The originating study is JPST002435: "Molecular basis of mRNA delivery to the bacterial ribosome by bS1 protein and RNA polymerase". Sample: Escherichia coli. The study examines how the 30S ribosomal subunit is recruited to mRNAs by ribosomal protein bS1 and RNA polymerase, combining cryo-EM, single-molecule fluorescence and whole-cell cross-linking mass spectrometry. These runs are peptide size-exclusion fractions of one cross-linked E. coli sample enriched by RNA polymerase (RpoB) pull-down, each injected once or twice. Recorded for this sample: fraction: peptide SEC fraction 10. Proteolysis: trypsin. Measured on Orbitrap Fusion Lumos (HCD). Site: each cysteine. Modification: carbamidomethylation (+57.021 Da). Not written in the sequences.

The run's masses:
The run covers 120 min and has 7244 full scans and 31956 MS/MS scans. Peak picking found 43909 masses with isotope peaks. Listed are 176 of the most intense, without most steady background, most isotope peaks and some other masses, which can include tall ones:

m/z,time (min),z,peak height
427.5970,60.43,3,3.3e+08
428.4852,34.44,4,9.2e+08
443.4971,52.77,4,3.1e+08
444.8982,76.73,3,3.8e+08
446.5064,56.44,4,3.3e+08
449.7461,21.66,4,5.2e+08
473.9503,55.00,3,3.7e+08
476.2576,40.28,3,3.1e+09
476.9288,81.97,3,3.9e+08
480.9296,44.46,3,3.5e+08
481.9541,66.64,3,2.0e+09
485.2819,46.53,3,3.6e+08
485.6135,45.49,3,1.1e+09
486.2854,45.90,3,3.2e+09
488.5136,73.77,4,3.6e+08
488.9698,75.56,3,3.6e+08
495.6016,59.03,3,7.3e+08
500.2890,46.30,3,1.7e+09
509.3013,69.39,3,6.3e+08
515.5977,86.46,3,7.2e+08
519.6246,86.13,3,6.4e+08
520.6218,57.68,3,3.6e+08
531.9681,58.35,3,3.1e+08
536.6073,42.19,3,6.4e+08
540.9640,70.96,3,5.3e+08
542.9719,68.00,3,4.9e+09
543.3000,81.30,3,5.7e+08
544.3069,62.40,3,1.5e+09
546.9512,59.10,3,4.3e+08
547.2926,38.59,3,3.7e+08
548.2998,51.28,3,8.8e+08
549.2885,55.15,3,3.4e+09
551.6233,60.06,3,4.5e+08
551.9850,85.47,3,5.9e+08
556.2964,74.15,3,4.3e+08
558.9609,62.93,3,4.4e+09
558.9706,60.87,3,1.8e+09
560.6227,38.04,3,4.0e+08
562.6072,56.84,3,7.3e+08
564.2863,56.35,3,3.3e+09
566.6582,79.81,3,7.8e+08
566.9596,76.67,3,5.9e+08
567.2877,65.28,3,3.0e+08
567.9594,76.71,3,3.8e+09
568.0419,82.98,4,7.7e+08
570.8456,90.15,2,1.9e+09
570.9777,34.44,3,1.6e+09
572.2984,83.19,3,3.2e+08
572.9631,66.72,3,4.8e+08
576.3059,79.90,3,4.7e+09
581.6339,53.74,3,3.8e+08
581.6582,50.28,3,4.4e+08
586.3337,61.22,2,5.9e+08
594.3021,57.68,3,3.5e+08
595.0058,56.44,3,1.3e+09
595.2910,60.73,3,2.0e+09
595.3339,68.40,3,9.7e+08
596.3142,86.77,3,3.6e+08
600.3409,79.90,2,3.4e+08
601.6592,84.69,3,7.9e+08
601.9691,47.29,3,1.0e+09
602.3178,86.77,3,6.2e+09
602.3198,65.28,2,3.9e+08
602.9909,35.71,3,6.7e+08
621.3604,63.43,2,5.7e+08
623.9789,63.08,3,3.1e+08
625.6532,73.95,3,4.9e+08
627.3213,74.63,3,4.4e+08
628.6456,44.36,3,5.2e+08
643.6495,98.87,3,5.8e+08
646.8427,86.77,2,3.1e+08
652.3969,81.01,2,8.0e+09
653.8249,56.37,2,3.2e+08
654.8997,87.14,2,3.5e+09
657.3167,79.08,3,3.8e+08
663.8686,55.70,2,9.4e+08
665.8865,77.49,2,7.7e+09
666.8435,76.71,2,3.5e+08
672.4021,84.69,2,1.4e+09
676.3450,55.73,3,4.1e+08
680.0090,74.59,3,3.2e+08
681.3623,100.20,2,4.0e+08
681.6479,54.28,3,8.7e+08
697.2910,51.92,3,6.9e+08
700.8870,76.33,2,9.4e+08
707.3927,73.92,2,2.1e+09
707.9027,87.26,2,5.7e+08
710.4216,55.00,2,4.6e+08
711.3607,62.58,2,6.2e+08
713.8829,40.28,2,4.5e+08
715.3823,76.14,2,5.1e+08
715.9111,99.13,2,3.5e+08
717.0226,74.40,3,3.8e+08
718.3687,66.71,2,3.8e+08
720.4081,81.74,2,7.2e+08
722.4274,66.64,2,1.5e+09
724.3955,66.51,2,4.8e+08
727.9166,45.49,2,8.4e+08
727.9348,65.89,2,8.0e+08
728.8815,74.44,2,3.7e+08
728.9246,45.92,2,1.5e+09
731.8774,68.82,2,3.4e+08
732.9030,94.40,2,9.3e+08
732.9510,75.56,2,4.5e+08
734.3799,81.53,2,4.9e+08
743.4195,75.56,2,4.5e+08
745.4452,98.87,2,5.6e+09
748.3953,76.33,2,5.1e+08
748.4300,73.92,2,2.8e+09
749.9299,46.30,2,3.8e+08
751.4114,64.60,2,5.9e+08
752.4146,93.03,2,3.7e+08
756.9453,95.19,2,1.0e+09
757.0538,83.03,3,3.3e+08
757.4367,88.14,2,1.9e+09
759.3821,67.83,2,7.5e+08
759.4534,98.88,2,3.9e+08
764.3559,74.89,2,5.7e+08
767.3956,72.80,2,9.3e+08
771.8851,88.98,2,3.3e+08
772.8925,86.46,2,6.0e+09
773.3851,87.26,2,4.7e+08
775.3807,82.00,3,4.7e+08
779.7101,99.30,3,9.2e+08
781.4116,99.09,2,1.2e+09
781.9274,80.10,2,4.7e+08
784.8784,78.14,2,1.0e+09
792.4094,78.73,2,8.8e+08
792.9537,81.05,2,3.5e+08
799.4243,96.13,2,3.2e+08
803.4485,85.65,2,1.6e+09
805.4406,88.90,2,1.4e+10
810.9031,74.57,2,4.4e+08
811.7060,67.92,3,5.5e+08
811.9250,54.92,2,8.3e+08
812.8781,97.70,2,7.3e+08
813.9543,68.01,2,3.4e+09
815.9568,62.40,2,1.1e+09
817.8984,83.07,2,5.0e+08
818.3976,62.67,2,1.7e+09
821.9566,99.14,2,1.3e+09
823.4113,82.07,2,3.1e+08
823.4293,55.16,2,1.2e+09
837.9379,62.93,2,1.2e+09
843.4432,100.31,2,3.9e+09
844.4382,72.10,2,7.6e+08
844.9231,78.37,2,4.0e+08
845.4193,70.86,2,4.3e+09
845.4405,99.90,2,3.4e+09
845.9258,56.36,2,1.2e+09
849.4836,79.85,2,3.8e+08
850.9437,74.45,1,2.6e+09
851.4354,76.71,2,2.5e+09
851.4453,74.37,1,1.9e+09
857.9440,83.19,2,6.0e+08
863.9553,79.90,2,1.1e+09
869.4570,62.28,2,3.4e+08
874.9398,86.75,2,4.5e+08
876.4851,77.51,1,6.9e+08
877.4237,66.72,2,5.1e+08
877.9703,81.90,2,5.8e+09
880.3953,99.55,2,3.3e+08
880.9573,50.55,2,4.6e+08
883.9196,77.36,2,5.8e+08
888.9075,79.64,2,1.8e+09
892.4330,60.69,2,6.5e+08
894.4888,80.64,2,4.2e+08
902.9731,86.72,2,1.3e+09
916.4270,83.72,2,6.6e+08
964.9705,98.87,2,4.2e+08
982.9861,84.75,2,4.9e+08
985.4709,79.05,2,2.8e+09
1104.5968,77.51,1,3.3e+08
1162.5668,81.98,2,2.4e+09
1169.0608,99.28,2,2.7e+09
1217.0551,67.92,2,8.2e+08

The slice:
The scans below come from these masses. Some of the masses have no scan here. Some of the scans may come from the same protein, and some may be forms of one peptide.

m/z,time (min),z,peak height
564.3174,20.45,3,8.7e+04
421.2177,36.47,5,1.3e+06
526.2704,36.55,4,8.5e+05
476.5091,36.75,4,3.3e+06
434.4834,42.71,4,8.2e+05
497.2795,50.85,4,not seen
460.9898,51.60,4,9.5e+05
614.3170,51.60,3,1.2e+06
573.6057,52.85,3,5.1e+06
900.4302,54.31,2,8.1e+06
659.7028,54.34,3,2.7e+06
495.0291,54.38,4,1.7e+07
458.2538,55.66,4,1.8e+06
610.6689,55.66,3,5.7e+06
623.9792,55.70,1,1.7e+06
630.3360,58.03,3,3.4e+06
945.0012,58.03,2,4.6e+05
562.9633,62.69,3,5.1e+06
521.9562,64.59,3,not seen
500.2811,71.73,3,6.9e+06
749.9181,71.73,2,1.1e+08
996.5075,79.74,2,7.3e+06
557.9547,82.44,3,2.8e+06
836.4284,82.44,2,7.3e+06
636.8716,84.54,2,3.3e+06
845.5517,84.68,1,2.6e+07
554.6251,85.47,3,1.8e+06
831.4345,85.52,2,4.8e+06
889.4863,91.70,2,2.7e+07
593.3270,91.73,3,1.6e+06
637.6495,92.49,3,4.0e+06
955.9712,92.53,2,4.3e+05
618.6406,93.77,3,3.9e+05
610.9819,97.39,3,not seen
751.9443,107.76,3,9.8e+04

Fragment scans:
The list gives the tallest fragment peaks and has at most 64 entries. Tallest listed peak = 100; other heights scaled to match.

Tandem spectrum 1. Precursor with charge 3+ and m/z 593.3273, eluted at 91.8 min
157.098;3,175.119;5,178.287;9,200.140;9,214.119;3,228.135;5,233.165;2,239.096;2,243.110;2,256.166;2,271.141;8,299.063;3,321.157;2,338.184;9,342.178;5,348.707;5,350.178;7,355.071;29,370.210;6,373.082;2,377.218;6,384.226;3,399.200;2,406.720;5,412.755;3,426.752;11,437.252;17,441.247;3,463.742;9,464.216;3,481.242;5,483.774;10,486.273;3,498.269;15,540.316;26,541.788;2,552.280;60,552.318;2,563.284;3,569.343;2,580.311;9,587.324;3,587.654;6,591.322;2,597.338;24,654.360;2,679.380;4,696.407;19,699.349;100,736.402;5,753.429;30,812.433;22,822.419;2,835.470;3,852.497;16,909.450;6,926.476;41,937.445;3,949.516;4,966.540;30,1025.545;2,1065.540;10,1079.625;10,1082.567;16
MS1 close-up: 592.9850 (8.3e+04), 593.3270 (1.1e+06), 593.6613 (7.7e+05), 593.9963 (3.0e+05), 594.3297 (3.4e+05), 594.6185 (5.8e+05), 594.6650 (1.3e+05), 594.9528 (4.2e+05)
What each peak is: b2 (157.098); y1 (175.119); QV-CO internal (200.140); VN internal (214.119); QV internal (228.135); NQ internal (243.110); b3 (256.166); GVN internal (271.141); y2-NH3 (321.157); y2 (338.184); VNQ internal (342.178); y5++ (350.178); b4 (370.210); QVVG internal (384.226); GVNQ internal (399.200); y6++ (406.720); y3 (437.252); VNQV internal (441.247); y7++ (463.742); b5-NH3 (481.242); b5 (498.269); y9++ (541.788); y4 (552.280); a6 (569.343); b6-NH3 (580.311); precursor-H2O+++ (587.324); precursor-NH3+++ (587.654); y10++ (591.322); b6 (597.338); b7-NH3 (679.380); b7 (696.407); y5 (699.349); b8-NH3 (736.402); b8 (753.429); y6 (812.433); b9-NH3 (835.470); b9 (852.497); y7-NH3 (909.450); y7 (926.476); b10-NH3 (949.516); b10 (966.540); y8 (1025.545); y9-NH3 (1065.540); b11 (1079.625); y9 (1082.567)
Call: VGVNQVVGVNLFDVYR
Match probability: 0.99
Protein: Phenylalanine--tRNA ligase beta subunit (pheT, P07395)

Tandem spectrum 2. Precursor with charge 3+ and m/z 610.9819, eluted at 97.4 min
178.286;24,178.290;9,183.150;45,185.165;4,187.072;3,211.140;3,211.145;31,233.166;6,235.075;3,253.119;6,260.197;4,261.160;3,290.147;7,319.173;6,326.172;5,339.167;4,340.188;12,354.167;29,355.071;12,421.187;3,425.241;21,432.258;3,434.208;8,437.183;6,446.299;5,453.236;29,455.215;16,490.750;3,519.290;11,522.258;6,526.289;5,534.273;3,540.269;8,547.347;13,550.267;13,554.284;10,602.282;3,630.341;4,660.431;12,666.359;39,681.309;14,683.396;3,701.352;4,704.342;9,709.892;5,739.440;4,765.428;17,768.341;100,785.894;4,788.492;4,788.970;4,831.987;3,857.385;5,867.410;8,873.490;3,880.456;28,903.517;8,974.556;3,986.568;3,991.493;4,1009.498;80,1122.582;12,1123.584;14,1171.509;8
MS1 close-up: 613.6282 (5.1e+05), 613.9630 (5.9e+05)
What each peak is: a2 (233.166); y2 (260.197); b2 (261.160); y4 (446.299); y5 (547.347); y6 (660.431); y14++ (785.894); y7 (788.492); b7 (857.385); y8 (903.517); y9 (974.556); b10 (1171.509)
Call: FLFNN[+0.9840]GYADQITSVLK
Match probability: 0.75
Also possible: FLFN[+0.9840]NGYADQITSVLK 0.10
Localization is not certain.
Protein: Bifunctional aldehyde-alcohol dehydrogenase AdhE (adhE, P0A9Q8)

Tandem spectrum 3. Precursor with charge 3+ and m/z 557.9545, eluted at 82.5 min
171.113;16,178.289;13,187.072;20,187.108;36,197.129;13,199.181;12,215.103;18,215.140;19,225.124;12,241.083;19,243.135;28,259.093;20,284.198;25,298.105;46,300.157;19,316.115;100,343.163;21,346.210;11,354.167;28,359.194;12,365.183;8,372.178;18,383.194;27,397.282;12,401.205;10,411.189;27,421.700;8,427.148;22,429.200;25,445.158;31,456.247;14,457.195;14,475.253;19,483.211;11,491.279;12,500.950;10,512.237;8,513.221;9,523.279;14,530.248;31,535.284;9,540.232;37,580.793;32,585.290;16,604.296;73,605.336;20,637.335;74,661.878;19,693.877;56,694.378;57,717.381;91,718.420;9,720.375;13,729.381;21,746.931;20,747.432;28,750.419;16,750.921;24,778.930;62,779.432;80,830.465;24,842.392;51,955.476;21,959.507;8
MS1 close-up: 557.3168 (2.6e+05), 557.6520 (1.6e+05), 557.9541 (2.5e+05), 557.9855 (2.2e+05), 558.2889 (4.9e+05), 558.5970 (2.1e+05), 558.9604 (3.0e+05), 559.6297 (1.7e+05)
What each peak is: a2 (187.108); b2 (215.103); b3 (343.163); y3 (346.210); LEE-H2O internal (354.167); y6++ (359.194); LEE internal (372.178); b4 (456.247); y4 (475.253); y9-H2O++ (535.284); b5 (585.290); y5 (604.296); y6 (717.381); y12-H2O++ (720.375); y12++ (729.381); y7 (830.465); b7 (842.392); b8 (955.476); y8 (959.507)
Call: DVQLEQELLEEAQK
Match probability: 0.99
Protein: Fumarate hydratase class I, anaerobic (fumB, P14407)

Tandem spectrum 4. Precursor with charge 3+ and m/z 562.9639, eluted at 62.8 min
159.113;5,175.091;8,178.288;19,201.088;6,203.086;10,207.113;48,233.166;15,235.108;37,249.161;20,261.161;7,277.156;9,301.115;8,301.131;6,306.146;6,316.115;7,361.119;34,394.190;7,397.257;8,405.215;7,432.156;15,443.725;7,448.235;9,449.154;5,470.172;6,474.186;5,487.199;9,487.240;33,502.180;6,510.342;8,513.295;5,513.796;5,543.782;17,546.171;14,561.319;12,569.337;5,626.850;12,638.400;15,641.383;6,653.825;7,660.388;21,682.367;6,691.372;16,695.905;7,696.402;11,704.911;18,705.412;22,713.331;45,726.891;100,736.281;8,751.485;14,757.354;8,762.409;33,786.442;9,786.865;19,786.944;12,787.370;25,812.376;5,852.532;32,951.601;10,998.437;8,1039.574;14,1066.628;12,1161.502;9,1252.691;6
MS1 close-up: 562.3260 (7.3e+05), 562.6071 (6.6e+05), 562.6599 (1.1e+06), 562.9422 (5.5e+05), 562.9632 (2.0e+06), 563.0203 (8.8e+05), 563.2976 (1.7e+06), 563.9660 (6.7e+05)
What each peak is: AE internal (201.088); a2 (207.113); b2 (235.108); b3 (306.146); AED internal (316.115); y3 (397.257); y4 (510.342); y10++ (569.337); y11++ (626.850); y5 (638.400); y12-H2O++ (682.367); y12++ (691.372); y13++ (726.891); b7 (736.281); y6 (751.485); y14++ (762.409); y7 (852.532); y8 (951.601); y9 (1066.628); y11 (1252.691)
Call: YAAEDADVTLQLHLK
Match probability: 0.99
Protein: DNA polymerase I (polA, P00582)
Apparently also in the isolation window: IYQLKPNPAVLICR (3+, m/z 562.33): b2 (277.156); b3 (405.215); y3 (448.235); y4 (561.319); y5 (660.388); y9 (1039.574)

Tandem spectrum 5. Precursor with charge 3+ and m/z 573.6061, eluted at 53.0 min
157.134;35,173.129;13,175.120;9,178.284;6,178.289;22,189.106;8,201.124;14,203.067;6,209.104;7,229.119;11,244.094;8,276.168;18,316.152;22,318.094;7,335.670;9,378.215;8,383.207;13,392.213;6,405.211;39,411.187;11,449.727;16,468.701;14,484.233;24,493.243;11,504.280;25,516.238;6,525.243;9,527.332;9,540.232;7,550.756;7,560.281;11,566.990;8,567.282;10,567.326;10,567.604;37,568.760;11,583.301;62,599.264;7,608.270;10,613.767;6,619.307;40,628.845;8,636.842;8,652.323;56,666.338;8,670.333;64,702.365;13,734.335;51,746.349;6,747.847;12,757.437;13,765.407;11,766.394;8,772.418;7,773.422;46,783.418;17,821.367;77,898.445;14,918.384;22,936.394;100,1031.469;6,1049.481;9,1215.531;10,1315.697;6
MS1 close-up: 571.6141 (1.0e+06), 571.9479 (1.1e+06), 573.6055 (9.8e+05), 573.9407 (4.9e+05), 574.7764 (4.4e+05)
What each peak is: SL-CO internal (173.129); y1 (175.120); SL internal (201.124); DS internal (203.067); b2 (209.104); LD internal (229.119); y2 (276.168); SLD internal (316.152); DSD internal (318.094); b7++ (335.670); b8-H2O++ (383.207); b8++ (392.213); y3 (405.211); y7++ (411.187); b9++ (449.727); y8++ (468.701); b5 (484.233); b10++ (493.243); y4 (504.280); y9-H2O++ (516.238); y9++ (525.243); b11++ (550.756); precursor-H2O+++ (567.604); y10++ (568.760); b6 (583.301); b12-H2O++ (599.264); b12++ (608.270); y5 (619.307); b7-H2O (652.323); b7 (670.333); y6 (734.335); b8-H2O (765.407); b8 (783.418); y7 (821.367); b9 (898.445); y8-H2O (918.384); y8 (936.394); y9-H2O (1031.469); y9 (1049.481); b12 (1215.531)
Call: AHGFAVSLDSDDVETR
Match probability: 0.99
Protein: Uncharacterized HTH-type transcriptional regulator YciT (yciT, P76034)

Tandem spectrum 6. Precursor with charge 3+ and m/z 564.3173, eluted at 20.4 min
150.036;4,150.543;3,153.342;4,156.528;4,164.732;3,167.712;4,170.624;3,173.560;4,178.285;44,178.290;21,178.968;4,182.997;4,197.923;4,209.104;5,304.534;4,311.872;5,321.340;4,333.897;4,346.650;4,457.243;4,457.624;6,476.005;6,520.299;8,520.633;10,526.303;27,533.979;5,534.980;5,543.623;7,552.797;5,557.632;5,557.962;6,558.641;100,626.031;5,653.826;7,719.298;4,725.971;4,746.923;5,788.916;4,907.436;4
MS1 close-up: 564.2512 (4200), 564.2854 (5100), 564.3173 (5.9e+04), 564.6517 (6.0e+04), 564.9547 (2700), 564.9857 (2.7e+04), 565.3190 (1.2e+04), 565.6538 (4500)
What each peak is: none
Call: unidentified

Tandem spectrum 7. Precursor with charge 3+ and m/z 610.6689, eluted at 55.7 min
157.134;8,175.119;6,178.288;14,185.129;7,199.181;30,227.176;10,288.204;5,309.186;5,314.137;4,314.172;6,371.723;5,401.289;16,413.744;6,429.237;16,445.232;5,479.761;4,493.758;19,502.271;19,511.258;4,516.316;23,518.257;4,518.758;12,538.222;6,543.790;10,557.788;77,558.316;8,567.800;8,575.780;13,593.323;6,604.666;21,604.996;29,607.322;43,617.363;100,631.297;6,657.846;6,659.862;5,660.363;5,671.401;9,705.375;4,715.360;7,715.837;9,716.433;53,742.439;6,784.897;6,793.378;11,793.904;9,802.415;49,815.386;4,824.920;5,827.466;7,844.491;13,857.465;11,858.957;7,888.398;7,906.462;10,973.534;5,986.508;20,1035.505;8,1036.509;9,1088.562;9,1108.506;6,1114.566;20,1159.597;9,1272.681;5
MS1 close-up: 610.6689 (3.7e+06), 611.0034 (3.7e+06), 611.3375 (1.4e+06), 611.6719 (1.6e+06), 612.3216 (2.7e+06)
What each peak is: IA-CO internal (157.134); y1 (175.119); IA internal (185.129); a2 (199.181); b2 (227.176); y2 (288.204); y5++ (309.186); b7++ (371.723); y3 (401.289); y7-H2O++ (413.744); b8++ (429.237); IGHH internal (445.232); b9++ (493.758); y4 (516.316); b10++ (557.788); b5 (558.316); precursor-H2O+++ (604.666); precursor-NH3+++ (604.996); b11++ (607.322); y5 (617.363); b12++ (657.846); b6 (671.401); y12++ (705.375); b13++ (715.360); y6 (716.433); b7 (742.439); y14-NH3++ (793.904); y14++ (802.415); y7-NH3 (827.466); y7 (844.491); b8 (857.465); y15++ (858.957); y8 (973.534); b9 (986.508); y9 (1088.562); b10 (1114.566); y10 (1159.597); y11 (1272.681)
Call: LIGHHIADEQVTDILR
Match probability: 0.99
Protein: Phenylalanine--tRNA ligase beta subunit (pheT, P07395)

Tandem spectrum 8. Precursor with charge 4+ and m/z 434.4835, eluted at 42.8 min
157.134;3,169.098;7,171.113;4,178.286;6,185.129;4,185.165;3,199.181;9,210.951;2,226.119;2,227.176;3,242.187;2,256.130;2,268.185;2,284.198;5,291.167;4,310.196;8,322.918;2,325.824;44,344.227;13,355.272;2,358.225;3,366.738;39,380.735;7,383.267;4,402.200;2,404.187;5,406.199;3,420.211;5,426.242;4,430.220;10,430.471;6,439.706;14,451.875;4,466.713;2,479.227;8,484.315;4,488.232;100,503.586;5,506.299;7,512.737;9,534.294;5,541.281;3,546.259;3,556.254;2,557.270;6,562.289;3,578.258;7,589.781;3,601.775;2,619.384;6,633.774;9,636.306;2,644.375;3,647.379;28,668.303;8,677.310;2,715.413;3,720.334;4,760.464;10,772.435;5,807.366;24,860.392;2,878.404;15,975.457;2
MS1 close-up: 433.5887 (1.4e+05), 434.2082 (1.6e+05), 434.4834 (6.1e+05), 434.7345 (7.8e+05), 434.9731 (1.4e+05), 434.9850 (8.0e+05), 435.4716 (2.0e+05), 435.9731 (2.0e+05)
What each peak is: PA internal (169.098); a2 (199.181); b2 (227.176); LK internal (242.187); PAS internal (256.130); y3 (291.167); y9+++ (325.824); b3 (355.272); b6++ (380.735); y4-H2O (402.200); y7++ (404.187); EYL internal (406.199); y4 (420.211); y8++ (439.706); y9-H2O++ (479.227); b4 (484.315); y9++ (488.232); y13+++ (503.586); LKEY internal (534.294); y14+++ (541.281); PASYH internal (556.254); y5 (557.270); a5 (619.384); b5 (647.379); y6 (720.334); b6 (760.464); y7 (807.366); y8-H2O (860.392); y8 (878.404); y9 (975.457)
Call: LLKEYLPASYHEGSK
Match probability: 0.99
Protein: Bifunctional aldehyde-alcohol dehydrogenase AdhE (adhE, P0A9Q8)

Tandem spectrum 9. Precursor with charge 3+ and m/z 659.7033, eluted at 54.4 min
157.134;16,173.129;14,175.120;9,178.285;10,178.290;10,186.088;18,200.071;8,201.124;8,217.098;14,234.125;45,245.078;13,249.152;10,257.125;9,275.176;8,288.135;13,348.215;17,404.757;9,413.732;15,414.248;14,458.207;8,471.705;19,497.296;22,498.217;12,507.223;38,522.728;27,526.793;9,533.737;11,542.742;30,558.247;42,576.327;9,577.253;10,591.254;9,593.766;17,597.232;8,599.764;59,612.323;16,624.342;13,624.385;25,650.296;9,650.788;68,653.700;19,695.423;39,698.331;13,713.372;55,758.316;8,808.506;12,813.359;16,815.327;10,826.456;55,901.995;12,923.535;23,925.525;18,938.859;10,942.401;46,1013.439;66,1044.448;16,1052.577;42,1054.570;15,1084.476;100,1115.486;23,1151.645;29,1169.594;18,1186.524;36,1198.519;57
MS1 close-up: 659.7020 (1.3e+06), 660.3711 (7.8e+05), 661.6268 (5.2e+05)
What each peak is: y1 (175.120); y4++ (249.152); b7++ (348.215); b8++ (404.757); y7++ (413.732); b4 (414.248); y4 (497.296); b10++ (526.793); b11++ (576.327); y5 (612.323); b6 (624.385); precursor-H2O+++ (653.700); b7 (695.423); y6 (713.372); b8 (808.506); y7 (826.456); b17++ (901.995); b9 (923.535); y8 (925.525); b10 (1052.577); y9 (1054.570); b11 (1151.645); y10 (1169.594)
Call: RGSLPIALDEVITDGHKR
Match probability: 0.99
Protein: Bifunctional aldehyde-alcohol dehydrogenase AdhE (adhE, P0A9Q8)

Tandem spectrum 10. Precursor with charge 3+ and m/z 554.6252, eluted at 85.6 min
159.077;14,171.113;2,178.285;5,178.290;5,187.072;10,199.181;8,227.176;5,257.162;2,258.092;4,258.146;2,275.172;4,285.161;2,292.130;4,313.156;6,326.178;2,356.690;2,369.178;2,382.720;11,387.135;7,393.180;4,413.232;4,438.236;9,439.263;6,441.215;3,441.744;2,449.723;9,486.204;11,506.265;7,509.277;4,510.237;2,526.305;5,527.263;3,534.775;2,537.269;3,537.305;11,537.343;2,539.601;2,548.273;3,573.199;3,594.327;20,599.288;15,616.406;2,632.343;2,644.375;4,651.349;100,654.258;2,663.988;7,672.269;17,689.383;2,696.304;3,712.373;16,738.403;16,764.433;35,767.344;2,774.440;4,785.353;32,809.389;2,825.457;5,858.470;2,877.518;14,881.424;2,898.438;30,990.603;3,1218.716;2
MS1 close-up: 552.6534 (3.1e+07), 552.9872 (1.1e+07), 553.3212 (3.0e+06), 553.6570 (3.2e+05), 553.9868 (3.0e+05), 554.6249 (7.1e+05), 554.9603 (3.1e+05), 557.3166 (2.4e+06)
What each peak is: a2 (159.077); LG internal (171.113); b2 (187.072); IL-CO internal (199.181); IL internal (227.176); y2-H2O (257.162); PC internal (258.092); y2-NH3 (258.146); y2 (275.172); YQ internal (292.130); y6++ (326.178); y7++ (382.720); PCE internal (387.135); y3 (438.236); y8++ (439.263); PCEV internal (486.204); y4 (537.305); b5 (573.199); y5 (594.327); PCEVI internal (599.288); y6 (651.349); b6-H2O (654.258); b6 (672.269); PCEVIL internal (712.373); y13++ (738.403); y7 (764.433); b7-H2O (767.344); b7 (785.353); y8 (877.518); b8 (898.438); y9 (990.603); y11 (1218.716)
Call: DAPCEVILLGGVYQK
Match probability: 0.99
Protein: Uncharacterized HTH-type transcriptional regulator YciT (yciT, P76034)

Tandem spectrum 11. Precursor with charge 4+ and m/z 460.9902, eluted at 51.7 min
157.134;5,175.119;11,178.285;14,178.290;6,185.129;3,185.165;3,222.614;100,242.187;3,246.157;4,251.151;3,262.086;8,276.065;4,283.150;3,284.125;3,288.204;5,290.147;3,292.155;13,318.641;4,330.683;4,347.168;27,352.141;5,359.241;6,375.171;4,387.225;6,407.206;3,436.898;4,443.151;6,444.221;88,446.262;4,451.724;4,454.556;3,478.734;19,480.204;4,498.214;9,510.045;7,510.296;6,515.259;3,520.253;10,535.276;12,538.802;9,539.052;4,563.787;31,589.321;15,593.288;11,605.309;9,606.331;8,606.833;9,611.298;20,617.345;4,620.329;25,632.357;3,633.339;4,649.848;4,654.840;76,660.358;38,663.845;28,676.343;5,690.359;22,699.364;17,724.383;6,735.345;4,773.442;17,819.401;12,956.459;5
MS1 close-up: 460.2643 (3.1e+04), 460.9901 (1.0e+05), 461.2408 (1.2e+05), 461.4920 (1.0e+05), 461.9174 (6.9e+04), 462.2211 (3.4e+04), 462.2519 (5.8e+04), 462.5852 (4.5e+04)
What each peak is: IA-CO internal (157.134); y1 (175.119); IA internal (185.129); y4++ (222.614); HL internal (251.151); y2 (290.147); y3 (347.168); y4 (444.221); b8++ (478.734); y5 (515.259); b4 (520.253); b9++ (535.276); b10++ (563.787); b11++ (620.329); b5 (633.339); b12-H2O++ (654.840); b12++ (663.845); b13-H2O++ (690.359); b13++ (699.364); b7 (819.401); b8 (956.459)
Call: RYAEIADHLGLSAPGDR
Match probability: 0.99
Protein: Bifunctional aldehyde-alcohol dehydrogenase AdhE (adhE, P0A9Q8)

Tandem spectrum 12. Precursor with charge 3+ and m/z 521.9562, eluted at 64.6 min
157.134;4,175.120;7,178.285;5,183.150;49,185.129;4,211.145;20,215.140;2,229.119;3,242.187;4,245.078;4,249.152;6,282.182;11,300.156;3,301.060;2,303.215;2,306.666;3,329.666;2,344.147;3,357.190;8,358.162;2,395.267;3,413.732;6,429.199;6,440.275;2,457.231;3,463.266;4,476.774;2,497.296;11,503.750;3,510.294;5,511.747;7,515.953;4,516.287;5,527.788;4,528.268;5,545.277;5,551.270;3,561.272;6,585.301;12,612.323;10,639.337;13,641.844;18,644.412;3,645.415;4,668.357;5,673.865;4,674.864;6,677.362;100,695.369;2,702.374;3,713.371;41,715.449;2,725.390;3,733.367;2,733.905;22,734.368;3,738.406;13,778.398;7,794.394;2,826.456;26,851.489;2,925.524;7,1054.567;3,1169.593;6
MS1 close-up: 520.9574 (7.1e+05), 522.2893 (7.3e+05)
Compared with scan 9, the neutral mass is about 413.24 Da lighter. Recurring here: that scan's y4++, y5, y6, y7, y7++, y8, y9 and y10. Moved by the same mass: that scan's b6 to 211.145 (b2 here), b7 to 282.182 (b3 here), b8 to 395.267 (b4 here), b9 to 510.294 (b5 here), b10 to 639.337 (b6 here).
What each peak is: IA-CO internal (157.134); y1 (175.120); a2 (183.150); IA internal (185.129); b2 (211.145); IT internal (215.140); LD internal (229.119); DE internal (245.078); y4++ (249.152); b3 (282.182); ALD internal (300.156); y2 (303.215); y5++ (306.666); DEV internal (344.147); y6++ (357.190); LDE internal (358.162); b4 (395.267); y7++ (413.732); ALDE internal (429.199); y3 (440.275); LDEV internal (457.231); y8++ (463.266); y4 (497.296); b5 (510.294); precursor-H2O+++ (515.953); precursor-H2O+++ 13C (516.287); y9++ (527.788); y10++ (585.301); y5 (612.323); b6 (639.337); y11++ (641.844); y12-H2O++ (668.357); y12++ (677.362); b13++ (695.369); y6 (713.371); y13-NH3++ (725.390); y13++ (733.905); b7 (738.406); y7 (826.456); b8 (851.489); y8 (925.524); y9 (1054.567); y10 (1169.593)
Call: PIALDEVITDGHKR
Match probability: 0.99
Protein: Bifunctional aldehyde-alcohol dehydrogenase AdhE (adhE, P0A9Q8)

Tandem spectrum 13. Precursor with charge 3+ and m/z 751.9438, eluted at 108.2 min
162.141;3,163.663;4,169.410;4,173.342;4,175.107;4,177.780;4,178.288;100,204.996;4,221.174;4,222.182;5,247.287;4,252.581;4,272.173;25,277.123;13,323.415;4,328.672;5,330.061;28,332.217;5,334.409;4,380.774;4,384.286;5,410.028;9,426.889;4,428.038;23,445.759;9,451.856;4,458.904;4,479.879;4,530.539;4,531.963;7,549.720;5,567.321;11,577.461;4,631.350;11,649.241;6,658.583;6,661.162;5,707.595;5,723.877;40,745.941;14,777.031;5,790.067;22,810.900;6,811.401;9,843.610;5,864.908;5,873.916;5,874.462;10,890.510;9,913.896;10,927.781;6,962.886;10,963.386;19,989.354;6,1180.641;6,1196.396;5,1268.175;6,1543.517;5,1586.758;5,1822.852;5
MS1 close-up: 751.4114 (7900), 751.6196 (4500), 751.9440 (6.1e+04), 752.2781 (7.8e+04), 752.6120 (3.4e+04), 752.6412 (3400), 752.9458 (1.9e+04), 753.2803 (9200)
What each peak is: none
Call: no peptide assigned

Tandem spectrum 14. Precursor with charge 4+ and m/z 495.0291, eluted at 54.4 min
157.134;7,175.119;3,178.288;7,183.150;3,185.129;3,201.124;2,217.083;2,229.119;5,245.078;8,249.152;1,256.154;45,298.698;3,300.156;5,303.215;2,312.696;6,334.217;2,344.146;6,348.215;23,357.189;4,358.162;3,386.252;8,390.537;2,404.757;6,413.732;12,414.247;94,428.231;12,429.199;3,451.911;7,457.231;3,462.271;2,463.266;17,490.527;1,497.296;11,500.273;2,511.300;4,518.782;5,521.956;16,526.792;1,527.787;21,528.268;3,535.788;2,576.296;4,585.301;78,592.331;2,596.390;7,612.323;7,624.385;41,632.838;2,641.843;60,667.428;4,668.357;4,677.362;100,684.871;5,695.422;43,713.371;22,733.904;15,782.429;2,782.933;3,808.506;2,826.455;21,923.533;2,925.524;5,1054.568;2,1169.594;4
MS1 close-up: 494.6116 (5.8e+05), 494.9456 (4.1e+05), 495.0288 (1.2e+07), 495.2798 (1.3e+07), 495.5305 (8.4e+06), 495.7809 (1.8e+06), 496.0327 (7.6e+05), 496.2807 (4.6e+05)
The same neutral mass as scan 9, in a different charge state and at about the same time. Recurring here: scan 9's y4++, y5, y6, y7, y7++, y8, y9 and y10.
What each peak is: IA-CO internal (157.134); y1 (175.119); IA internal (185.129); SL internal (201.124); TD internal (217.083); LD internal (229.119); DE internal (245.078); y4++ (249.152); b5++ (256.154); ALD internal (300.156); y2 (303.215); b6++ (312.696); DEV internal (344.146); b7++ (348.215); y6++ (357.189); LDE internal (358.162); a4 (386.252); y10+++ (390.537); b8++ (404.757); y7++ (413.732); b4 (414.247); y11+++ (428.231); ALDE internal (429.199); y12+++ (451.911); LDEV internal (457.231); b9++ (462.271); y8++ (463.266); precursor-H2O++++ (490.527); y4 (497.296); b5 (511.300); y9-H2O++ (518.782); y14+++ (521.956); b10++ (526.792); y9++ (527.787); y10-H2O++ (576.296); y10++ (585.301); a6 (596.390); y5 (612.323); b6 (624.385); y11-H2O++ (632.838); y11++ (641.843); a7 (667.428); y12-H2O++ (668.357); y12++ (677.362); b7 (695.422); y6 (713.371); y13++ (733.904); y14++ (782.429); y14++ 13C (782.933); b8 (808.506); y7 (826.455); b9 (923.533); y8 (925.524); y9 (1054.568); y10 (1169.594)
Call: RGSLPIALDEVITDGHKR
Match probability: 0.99
Protein: Bifunctional aldehyde-alcohol dehydrogenase AdhE (adhE, P0A9Q8)

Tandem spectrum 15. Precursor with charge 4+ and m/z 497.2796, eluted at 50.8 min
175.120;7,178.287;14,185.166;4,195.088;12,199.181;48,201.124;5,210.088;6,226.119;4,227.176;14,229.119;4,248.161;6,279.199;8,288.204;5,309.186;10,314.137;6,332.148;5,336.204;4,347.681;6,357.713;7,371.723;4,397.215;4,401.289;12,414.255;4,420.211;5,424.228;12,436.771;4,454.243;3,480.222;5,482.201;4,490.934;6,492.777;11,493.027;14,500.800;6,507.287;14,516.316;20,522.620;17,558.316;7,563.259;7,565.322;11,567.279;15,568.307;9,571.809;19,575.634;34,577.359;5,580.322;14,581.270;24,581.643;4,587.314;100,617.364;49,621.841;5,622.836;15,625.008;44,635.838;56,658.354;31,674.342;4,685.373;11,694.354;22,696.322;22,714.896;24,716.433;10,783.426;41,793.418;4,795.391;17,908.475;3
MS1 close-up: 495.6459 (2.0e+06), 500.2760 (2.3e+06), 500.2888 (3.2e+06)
Relative to scan 7, the neutral mass is about 156.10 Da heavier. Shared peaks include that scan's b2, b5, b7++ and y1. Moved by the same mass, divided by the ion's charge: scan 7's y12++ to 783.426 (y13++ here).
What each peak is: y1 (175.120); GH internal (195.088); a2 (199.181); VT internal (201.124); b2 (227.176); DI internal (229.119); y4++ (279.199); GHH internal (332.148); b6++ (336.204); b7++ (371.723); y7++ (436.771); precursor-H2O++++ (492.777); precursor-NH3++++ (493.027); y8++ (500.800); y13+++ (522.620); b5 (558.316); y9++ (565.322); y14+++ (568.307); y15+++ (587.314); y10++ (622.836); y16+++ (625.008); y11++ (658.354); y12++ (714.896); y13++ (783.426)
Call: LIGHHIADEQVTDILRR
Match probability: 0.99
Protein: Phenylalanine--tRNA ligase beta subunit (pheT, P07395)

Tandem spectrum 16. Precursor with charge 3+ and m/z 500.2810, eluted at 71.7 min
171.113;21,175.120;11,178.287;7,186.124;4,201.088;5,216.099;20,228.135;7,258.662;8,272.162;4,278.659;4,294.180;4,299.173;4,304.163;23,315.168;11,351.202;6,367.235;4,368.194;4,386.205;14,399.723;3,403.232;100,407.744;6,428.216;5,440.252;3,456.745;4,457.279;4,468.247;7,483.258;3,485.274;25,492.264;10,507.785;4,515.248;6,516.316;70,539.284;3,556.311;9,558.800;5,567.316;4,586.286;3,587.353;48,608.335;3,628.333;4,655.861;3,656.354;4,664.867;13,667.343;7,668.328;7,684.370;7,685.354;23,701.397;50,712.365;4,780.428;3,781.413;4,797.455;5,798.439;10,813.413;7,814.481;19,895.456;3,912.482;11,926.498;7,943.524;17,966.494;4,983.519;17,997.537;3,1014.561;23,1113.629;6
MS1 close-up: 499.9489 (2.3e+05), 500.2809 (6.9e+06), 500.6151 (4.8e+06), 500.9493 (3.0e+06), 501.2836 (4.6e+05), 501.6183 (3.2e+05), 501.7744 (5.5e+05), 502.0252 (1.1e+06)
What each peak is: b2 (171.113); y1 (175.120); AE internal (201.088); TN internal (216.099); LN internal (228.135); y4++ (258.662); b3 (272.162); y5++ (294.180); LNA internal (299.173); y2 (304.163); VTN internal (315.168); y6++ (351.202); b4-H2O (368.194); b4 (386.205); y3 (403.232); y7++ (407.744); AELN internal (428.216); a5 (457.279); b5-NH3 (468.247); b5 (485.274); y9++ (507.785); y4 (516.316); b6-NH3 (539.284); b6 (556.311); y5 (587.353); y12-H2O++ (655.861); y12-NH3++ (656.354); y12++ (664.867); b7-H2O (667.343); b7-NH3 (668.328); y6-NH3 (684.370); b7 (685.354); y6 (701.397); b8-H2O (780.428); b8-NH3 (781.413); y7-NH3 (797.455); b8 (798.439); y7 (814.481); b9-NH3 (895.456); b9 (912.482); y8-NH3 (926.498); y8 (943.524); b10-NH3 (966.494); b10 (983.519); y9-NH3 (997.537); y9 (1014.561); y10 (1113.629)
Call: AVTNVAELNALVER
Match probability: 0.99
Protein: Bifunctional aldehyde-alcohol dehydrogenase AdhE (adhE, P0A9Q8)

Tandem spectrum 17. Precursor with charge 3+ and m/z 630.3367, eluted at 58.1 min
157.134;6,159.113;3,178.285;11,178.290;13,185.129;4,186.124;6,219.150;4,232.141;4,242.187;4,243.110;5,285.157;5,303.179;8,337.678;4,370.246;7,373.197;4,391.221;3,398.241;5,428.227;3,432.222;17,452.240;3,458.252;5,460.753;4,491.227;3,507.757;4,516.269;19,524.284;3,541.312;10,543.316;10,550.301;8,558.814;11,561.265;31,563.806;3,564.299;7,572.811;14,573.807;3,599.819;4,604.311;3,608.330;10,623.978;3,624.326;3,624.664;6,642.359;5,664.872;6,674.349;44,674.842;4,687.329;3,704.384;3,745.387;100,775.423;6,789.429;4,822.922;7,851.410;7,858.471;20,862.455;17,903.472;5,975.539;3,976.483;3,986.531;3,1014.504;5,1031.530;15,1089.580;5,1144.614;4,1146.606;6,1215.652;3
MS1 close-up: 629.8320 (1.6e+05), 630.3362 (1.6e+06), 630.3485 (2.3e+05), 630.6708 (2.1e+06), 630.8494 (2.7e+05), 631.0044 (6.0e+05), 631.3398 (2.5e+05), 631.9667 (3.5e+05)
What each peak is: IA-CO internal (157.134); IA internal (185.129); b2 (186.124); y2 (232.141); NQ internal (243.110); y3 (303.179); y6++ (337.678); y7++ (373.197); b4 (428.227); y4 (432.222); b8++ (452.240); TFNQ internal (491.227); b9-NH3++ (507.757); b9++ (516.269); b5-NH3 (524.284); b5 (541.312); y5 (561.265); b10-H2O++ (563.806); b10-NH3++ (564.299); b10++ (572.811); b11-NH3++ (599.819); b11++ (608.330); y11++ (624.326); precursor-NH3+++ (624.664); b6 (642.359); b12++ (664.872); y6 (674.349); y7 (745.387); b7 (789.429); y8 (858.471); b8 (903.472); y9 (986.531); b9-NH3 (1014.504); b9 (1031.530); b10 (1144.614); b11 (1215.652)
Call: GKNQLTFNQIALEEAGR
Match probability: 0.99
Protein: DNA polymerase I (polA, P00582)

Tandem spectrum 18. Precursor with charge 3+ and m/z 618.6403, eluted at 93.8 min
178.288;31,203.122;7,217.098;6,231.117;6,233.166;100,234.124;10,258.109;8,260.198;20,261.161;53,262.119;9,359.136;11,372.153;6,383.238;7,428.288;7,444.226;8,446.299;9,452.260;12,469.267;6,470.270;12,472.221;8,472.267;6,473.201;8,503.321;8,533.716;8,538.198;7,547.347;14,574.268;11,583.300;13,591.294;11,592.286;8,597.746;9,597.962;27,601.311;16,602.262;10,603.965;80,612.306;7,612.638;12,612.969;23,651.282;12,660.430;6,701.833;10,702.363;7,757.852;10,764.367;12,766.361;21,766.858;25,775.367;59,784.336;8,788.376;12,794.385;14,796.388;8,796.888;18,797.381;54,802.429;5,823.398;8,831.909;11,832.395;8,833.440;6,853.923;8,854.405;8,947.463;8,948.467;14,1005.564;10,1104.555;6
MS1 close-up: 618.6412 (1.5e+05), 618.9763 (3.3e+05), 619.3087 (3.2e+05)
What each peak is: a2 (233.166); y2 (260.198); b2 (261.161); y4-H2O (428.288); y4 (446.299); y5 (547.347); precursor-H2O+++ (612.638); precursor-NH3+++ (612.969); y6 (660.430); y14-H2O++ (788.376); y14++ (797.381); y15++ (853.923)
Call: FLFNNGYADQITSVLK and an aluminium ion in place of three protons (+23.958 Da), position not fixed by the fragments
Match probability: 0.40
Protein: Bifunctional aldehyde-alcohol dehydrogenase AdhE (adhE, P0A9Q8), if the peptide is right

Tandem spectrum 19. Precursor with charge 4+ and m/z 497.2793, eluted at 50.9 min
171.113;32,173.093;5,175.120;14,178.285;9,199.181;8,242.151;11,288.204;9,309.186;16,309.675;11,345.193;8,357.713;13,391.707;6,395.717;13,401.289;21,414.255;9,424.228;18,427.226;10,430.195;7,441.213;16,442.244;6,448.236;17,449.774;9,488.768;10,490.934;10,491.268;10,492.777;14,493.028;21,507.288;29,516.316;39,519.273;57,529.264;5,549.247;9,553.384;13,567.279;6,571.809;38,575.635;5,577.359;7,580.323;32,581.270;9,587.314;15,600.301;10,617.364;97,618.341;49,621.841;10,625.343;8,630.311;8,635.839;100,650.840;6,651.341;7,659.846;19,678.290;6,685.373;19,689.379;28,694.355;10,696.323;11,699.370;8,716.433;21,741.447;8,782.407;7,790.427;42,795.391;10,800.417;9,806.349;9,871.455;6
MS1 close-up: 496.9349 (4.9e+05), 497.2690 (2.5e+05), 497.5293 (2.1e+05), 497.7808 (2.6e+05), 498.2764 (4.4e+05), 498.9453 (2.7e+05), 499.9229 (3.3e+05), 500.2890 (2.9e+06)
Compared with scan 7, this peptide measures about 156.10 Da heavier. Recurring here: scan 7's y1, y2, y3, y4, y5, y5++ and y6. Moved by the same mass, divided by the ion's charge: that scan's b7++ to 449.774 (b8++ here), b8++ to 507.288 (b9++ here), b9++ to 571.809 (b10++ here), b10++ to 635.839 (b11++ here), b11++ to 685.373 (b12++ here).
What each peak is: IG internal (171.113); y1 (175.120); y2 (288.204); y5++ (309.186); b6++ (357.713); y3 (401.289); b7++ (414.255); b11+++ (424.228); b8++ (449.774); b13+++ (490.934); b13+++ 13C (491.268); precursor-H2O++++ (492.777); precursor-NH3++++ (493.028); b9++ (507.288); y4 (516.316); b10++ (571.809); b5 (577.359); y5 (617.364); b11++ (635.839); b12++ (685.373); y6 (716.433)
Call: RLIGHHIADEQVTDILR
Match probability: 0.99
Protein: Phenylalanine--tRNA ligase beta subunit (pheT, P07395)

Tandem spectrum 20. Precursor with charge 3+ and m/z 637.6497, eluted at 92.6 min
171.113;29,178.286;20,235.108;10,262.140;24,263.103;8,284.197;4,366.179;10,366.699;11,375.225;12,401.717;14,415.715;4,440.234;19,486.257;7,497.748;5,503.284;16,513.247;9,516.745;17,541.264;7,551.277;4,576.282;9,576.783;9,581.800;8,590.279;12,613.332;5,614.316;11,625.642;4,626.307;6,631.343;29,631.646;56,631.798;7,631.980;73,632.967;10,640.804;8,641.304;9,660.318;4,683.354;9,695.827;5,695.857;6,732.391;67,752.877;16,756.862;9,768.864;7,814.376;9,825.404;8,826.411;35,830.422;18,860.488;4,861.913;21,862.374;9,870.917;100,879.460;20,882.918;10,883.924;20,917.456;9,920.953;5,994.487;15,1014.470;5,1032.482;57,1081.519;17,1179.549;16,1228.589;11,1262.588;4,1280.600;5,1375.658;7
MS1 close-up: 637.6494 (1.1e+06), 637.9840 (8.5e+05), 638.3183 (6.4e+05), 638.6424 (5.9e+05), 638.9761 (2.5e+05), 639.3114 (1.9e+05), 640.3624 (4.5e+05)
What each peak is: b2 (171.113); FS internal (235.108); y2 (262.140); DF internal (263.103); b3 (284.197); LDH internal (366.179); y6++ (366.699); y3 (375.225); b7++ (415.715); y7++ (440.234); y4-NH3 (486.257); y8++ (497.748); y4 (503.284); LDHF internal (513.247); b9++ (516.745); y9++ (541.264); b10++ (590.279); y5-H2O (613.332); y5-NH3 (614.316); y5 (631.343); precursor-H2O+++ (631.646); b11-H2O++ (631.798); precursor-NH3+++ (631.980); b11++ (640.804); b11++ 13C (641.304); b6 (683.354); b12-H2O++ (695.827); y6 (732.391); y12++ (756.862); b13++ (768.864); y13++ (814.376); b14++ (825.404); b7 (830.422); y14-H2O++ (861.913); y14++ (870.917); y7 (879.460); b15++ (882.918); b8 (917.456); y8 (994.487); b9-H2O (1014.470); b9 (1032.482); y9 (1081.519); b10 (1179.549); y10 (1228.589); b11-H2O (1262.588); b11 (1280.600); y11 (1375.658)
Call: AVLDHFFSDFTQQLDK
Match probability: 0.99
Protein: DNA topoisomerase 1 (topA, P06612)

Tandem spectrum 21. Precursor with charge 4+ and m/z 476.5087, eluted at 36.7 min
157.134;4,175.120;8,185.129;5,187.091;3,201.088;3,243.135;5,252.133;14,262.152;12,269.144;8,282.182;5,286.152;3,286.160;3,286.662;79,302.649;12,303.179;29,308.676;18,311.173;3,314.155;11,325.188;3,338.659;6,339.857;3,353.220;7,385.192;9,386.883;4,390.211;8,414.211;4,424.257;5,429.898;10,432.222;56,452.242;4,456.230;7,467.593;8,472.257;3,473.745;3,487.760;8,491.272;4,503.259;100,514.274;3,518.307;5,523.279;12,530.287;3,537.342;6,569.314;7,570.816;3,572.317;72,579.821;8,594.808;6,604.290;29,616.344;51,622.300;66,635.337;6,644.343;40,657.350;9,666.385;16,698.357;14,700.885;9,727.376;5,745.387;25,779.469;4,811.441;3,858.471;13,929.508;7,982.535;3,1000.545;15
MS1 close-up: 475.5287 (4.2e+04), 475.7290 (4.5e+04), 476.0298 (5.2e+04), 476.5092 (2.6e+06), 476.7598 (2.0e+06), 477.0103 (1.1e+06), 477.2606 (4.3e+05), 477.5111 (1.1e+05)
What each peak is: none
Call: unknown

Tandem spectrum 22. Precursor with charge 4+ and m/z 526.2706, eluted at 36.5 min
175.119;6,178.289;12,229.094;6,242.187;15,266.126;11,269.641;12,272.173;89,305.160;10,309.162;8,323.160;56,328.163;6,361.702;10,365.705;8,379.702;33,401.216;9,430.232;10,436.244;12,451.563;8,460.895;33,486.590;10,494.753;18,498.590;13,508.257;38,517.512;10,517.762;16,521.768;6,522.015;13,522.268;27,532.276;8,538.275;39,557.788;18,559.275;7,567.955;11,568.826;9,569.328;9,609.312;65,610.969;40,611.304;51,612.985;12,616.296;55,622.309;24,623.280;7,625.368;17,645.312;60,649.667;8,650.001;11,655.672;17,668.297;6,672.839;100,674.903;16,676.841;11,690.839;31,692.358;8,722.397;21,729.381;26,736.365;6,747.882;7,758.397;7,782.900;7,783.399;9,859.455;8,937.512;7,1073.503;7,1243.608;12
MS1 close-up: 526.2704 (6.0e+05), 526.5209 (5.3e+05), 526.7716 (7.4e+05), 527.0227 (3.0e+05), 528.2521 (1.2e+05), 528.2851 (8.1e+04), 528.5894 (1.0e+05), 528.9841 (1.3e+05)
What each peak is: y1 (175.119); b2 (266.126); y4++ (269.641); y2 (272.173); y5++ (305.160); b5++ (323.160); y6++ (361.702); b6++ (379.702); y3 (401.216); y7++ (430.232); b7++ (436.244); b11+++ (460.895); y12+++ (486.590); y8++ (494.753); b12+++ (498.590); b4 (508.257); precursor-H2O++++ (521.768); precursor-NH3++++ (522.015); b13+++ (522.268); y13+++ (532.276); y4 (538.275); b9++ (557.788); y9++ (559.275); b14+++ (567.955); y5 (609.312); b15+++ (610.969); b15+++ 13C (611.304); y15+++ (612.985); y10++ (616.296); b10++ (622.309); b5 (645.312); y16+++ (655.672); y11++ (672.839); b11++ (690.839); y6 (722.397); y12++ (729.381); b6 (758.397); b13++ (782.900); b13++ 13C (783.399); y7 (859.455); b10 (1243.608)
Call: HQLEHILNEEHIAHEPR
Match probability: 0.99
Protein: DNA polymerase III subunit tau (dnaX, P06710)

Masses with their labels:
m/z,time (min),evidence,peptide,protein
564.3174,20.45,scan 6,no label,-
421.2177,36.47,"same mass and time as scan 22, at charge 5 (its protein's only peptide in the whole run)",HQLEHILNEEHIAHEPR,dnaX (rests on one peptide)
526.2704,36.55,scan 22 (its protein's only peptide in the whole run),HQLEHILNEEHIAHEPR,dnaX (rests on one peptide)
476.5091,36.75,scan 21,no label,-
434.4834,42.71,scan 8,LLKEYLPASYHEGSK,adhE
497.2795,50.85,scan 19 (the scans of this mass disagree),RLIGHHIADEQVTDILR,pheT
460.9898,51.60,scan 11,RYAEIADHLGLSAPGDR,adhE
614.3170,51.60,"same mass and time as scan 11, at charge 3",RYAEIADHLGLSAPGDR,adhE
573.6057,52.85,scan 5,AHGFAVSLDSDDVETR,yciT
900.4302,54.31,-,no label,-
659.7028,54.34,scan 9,RGSLPIALDEVITDGHKR,adhE
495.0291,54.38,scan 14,RGSLPIALDEVITDGHKR,adhE
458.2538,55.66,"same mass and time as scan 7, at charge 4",LIGHHIADEQVTDILR,pheT
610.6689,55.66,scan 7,LIGHHIADEQVTDILR,pheT
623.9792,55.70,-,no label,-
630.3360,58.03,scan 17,GKNQLTFNQIALEEAGR,polA
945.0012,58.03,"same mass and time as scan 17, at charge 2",GKNQLTFNQIALEEAGR,polA
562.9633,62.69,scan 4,YAAEDADVTLQLHLK,polA
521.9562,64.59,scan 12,PIALDEVITDGHKR,adhE
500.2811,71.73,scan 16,AVTNVAELNALVER,adhE
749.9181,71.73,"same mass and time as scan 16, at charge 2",AVTNVAELNALVER,adhE
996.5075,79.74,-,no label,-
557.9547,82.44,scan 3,DVQLEQELLEEAQK,fumB
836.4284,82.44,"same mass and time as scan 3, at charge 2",DVQLEQELLEEAQK,fumB
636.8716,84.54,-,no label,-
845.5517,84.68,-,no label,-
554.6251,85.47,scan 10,DAPCEVILLGGVYQK,yciT
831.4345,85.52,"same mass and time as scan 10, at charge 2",DAPCEVILLGGVYQK,yciT
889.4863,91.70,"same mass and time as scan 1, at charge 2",VGVNQVVGVNLFDVYR,pheT
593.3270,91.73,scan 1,VGVNQVVGVNLFDVYR,pheT
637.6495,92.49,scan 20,AVLDHFFSDFTQQLDK,topA
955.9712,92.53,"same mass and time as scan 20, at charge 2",AVLDHFFSDFTQQLDK,topA
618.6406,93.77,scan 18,FLFNNGYADQITSVLK + an aluminium ion in place of three protons (+23.958 Da) (site open) (only a guess),"adhE, if the peptide is right"
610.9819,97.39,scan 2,FLFNN[+0.9840]GYADQITSVLK (site uncertain),adhE
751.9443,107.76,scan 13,no label,-

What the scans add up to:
- Scans 1, 7, 15 and 19: 4 peptides of Phenylalanine--tRNA ligase beta subunit (pheT, P07395). These scans cover residues 415-432 and 730-745 of its 795 residues.
- Scans 2, 8, 9, 11, 12, 14 and 16: 6 peptides of Bifunctional aldehyde-alcohol dehydrogenase AdhE (adhE, P0A9Q8). These scans cover residues 2-15, 464-481, 489-504, 681-695 and 774-790 of its 891 residues. Scan 18 may belong here too.
- Scans 4 and 17: 2 peptides of DNA polymerase I (polA, P00582). These scans cover residues 480-511 of its 928 residues.
- Scans 5 and 10: 2 peptides of Uncharacterized HTH-type transcriptional regulator YciT (yciT, P76034). These scans cover residues 50-65 and 127-141 of its 249 residues.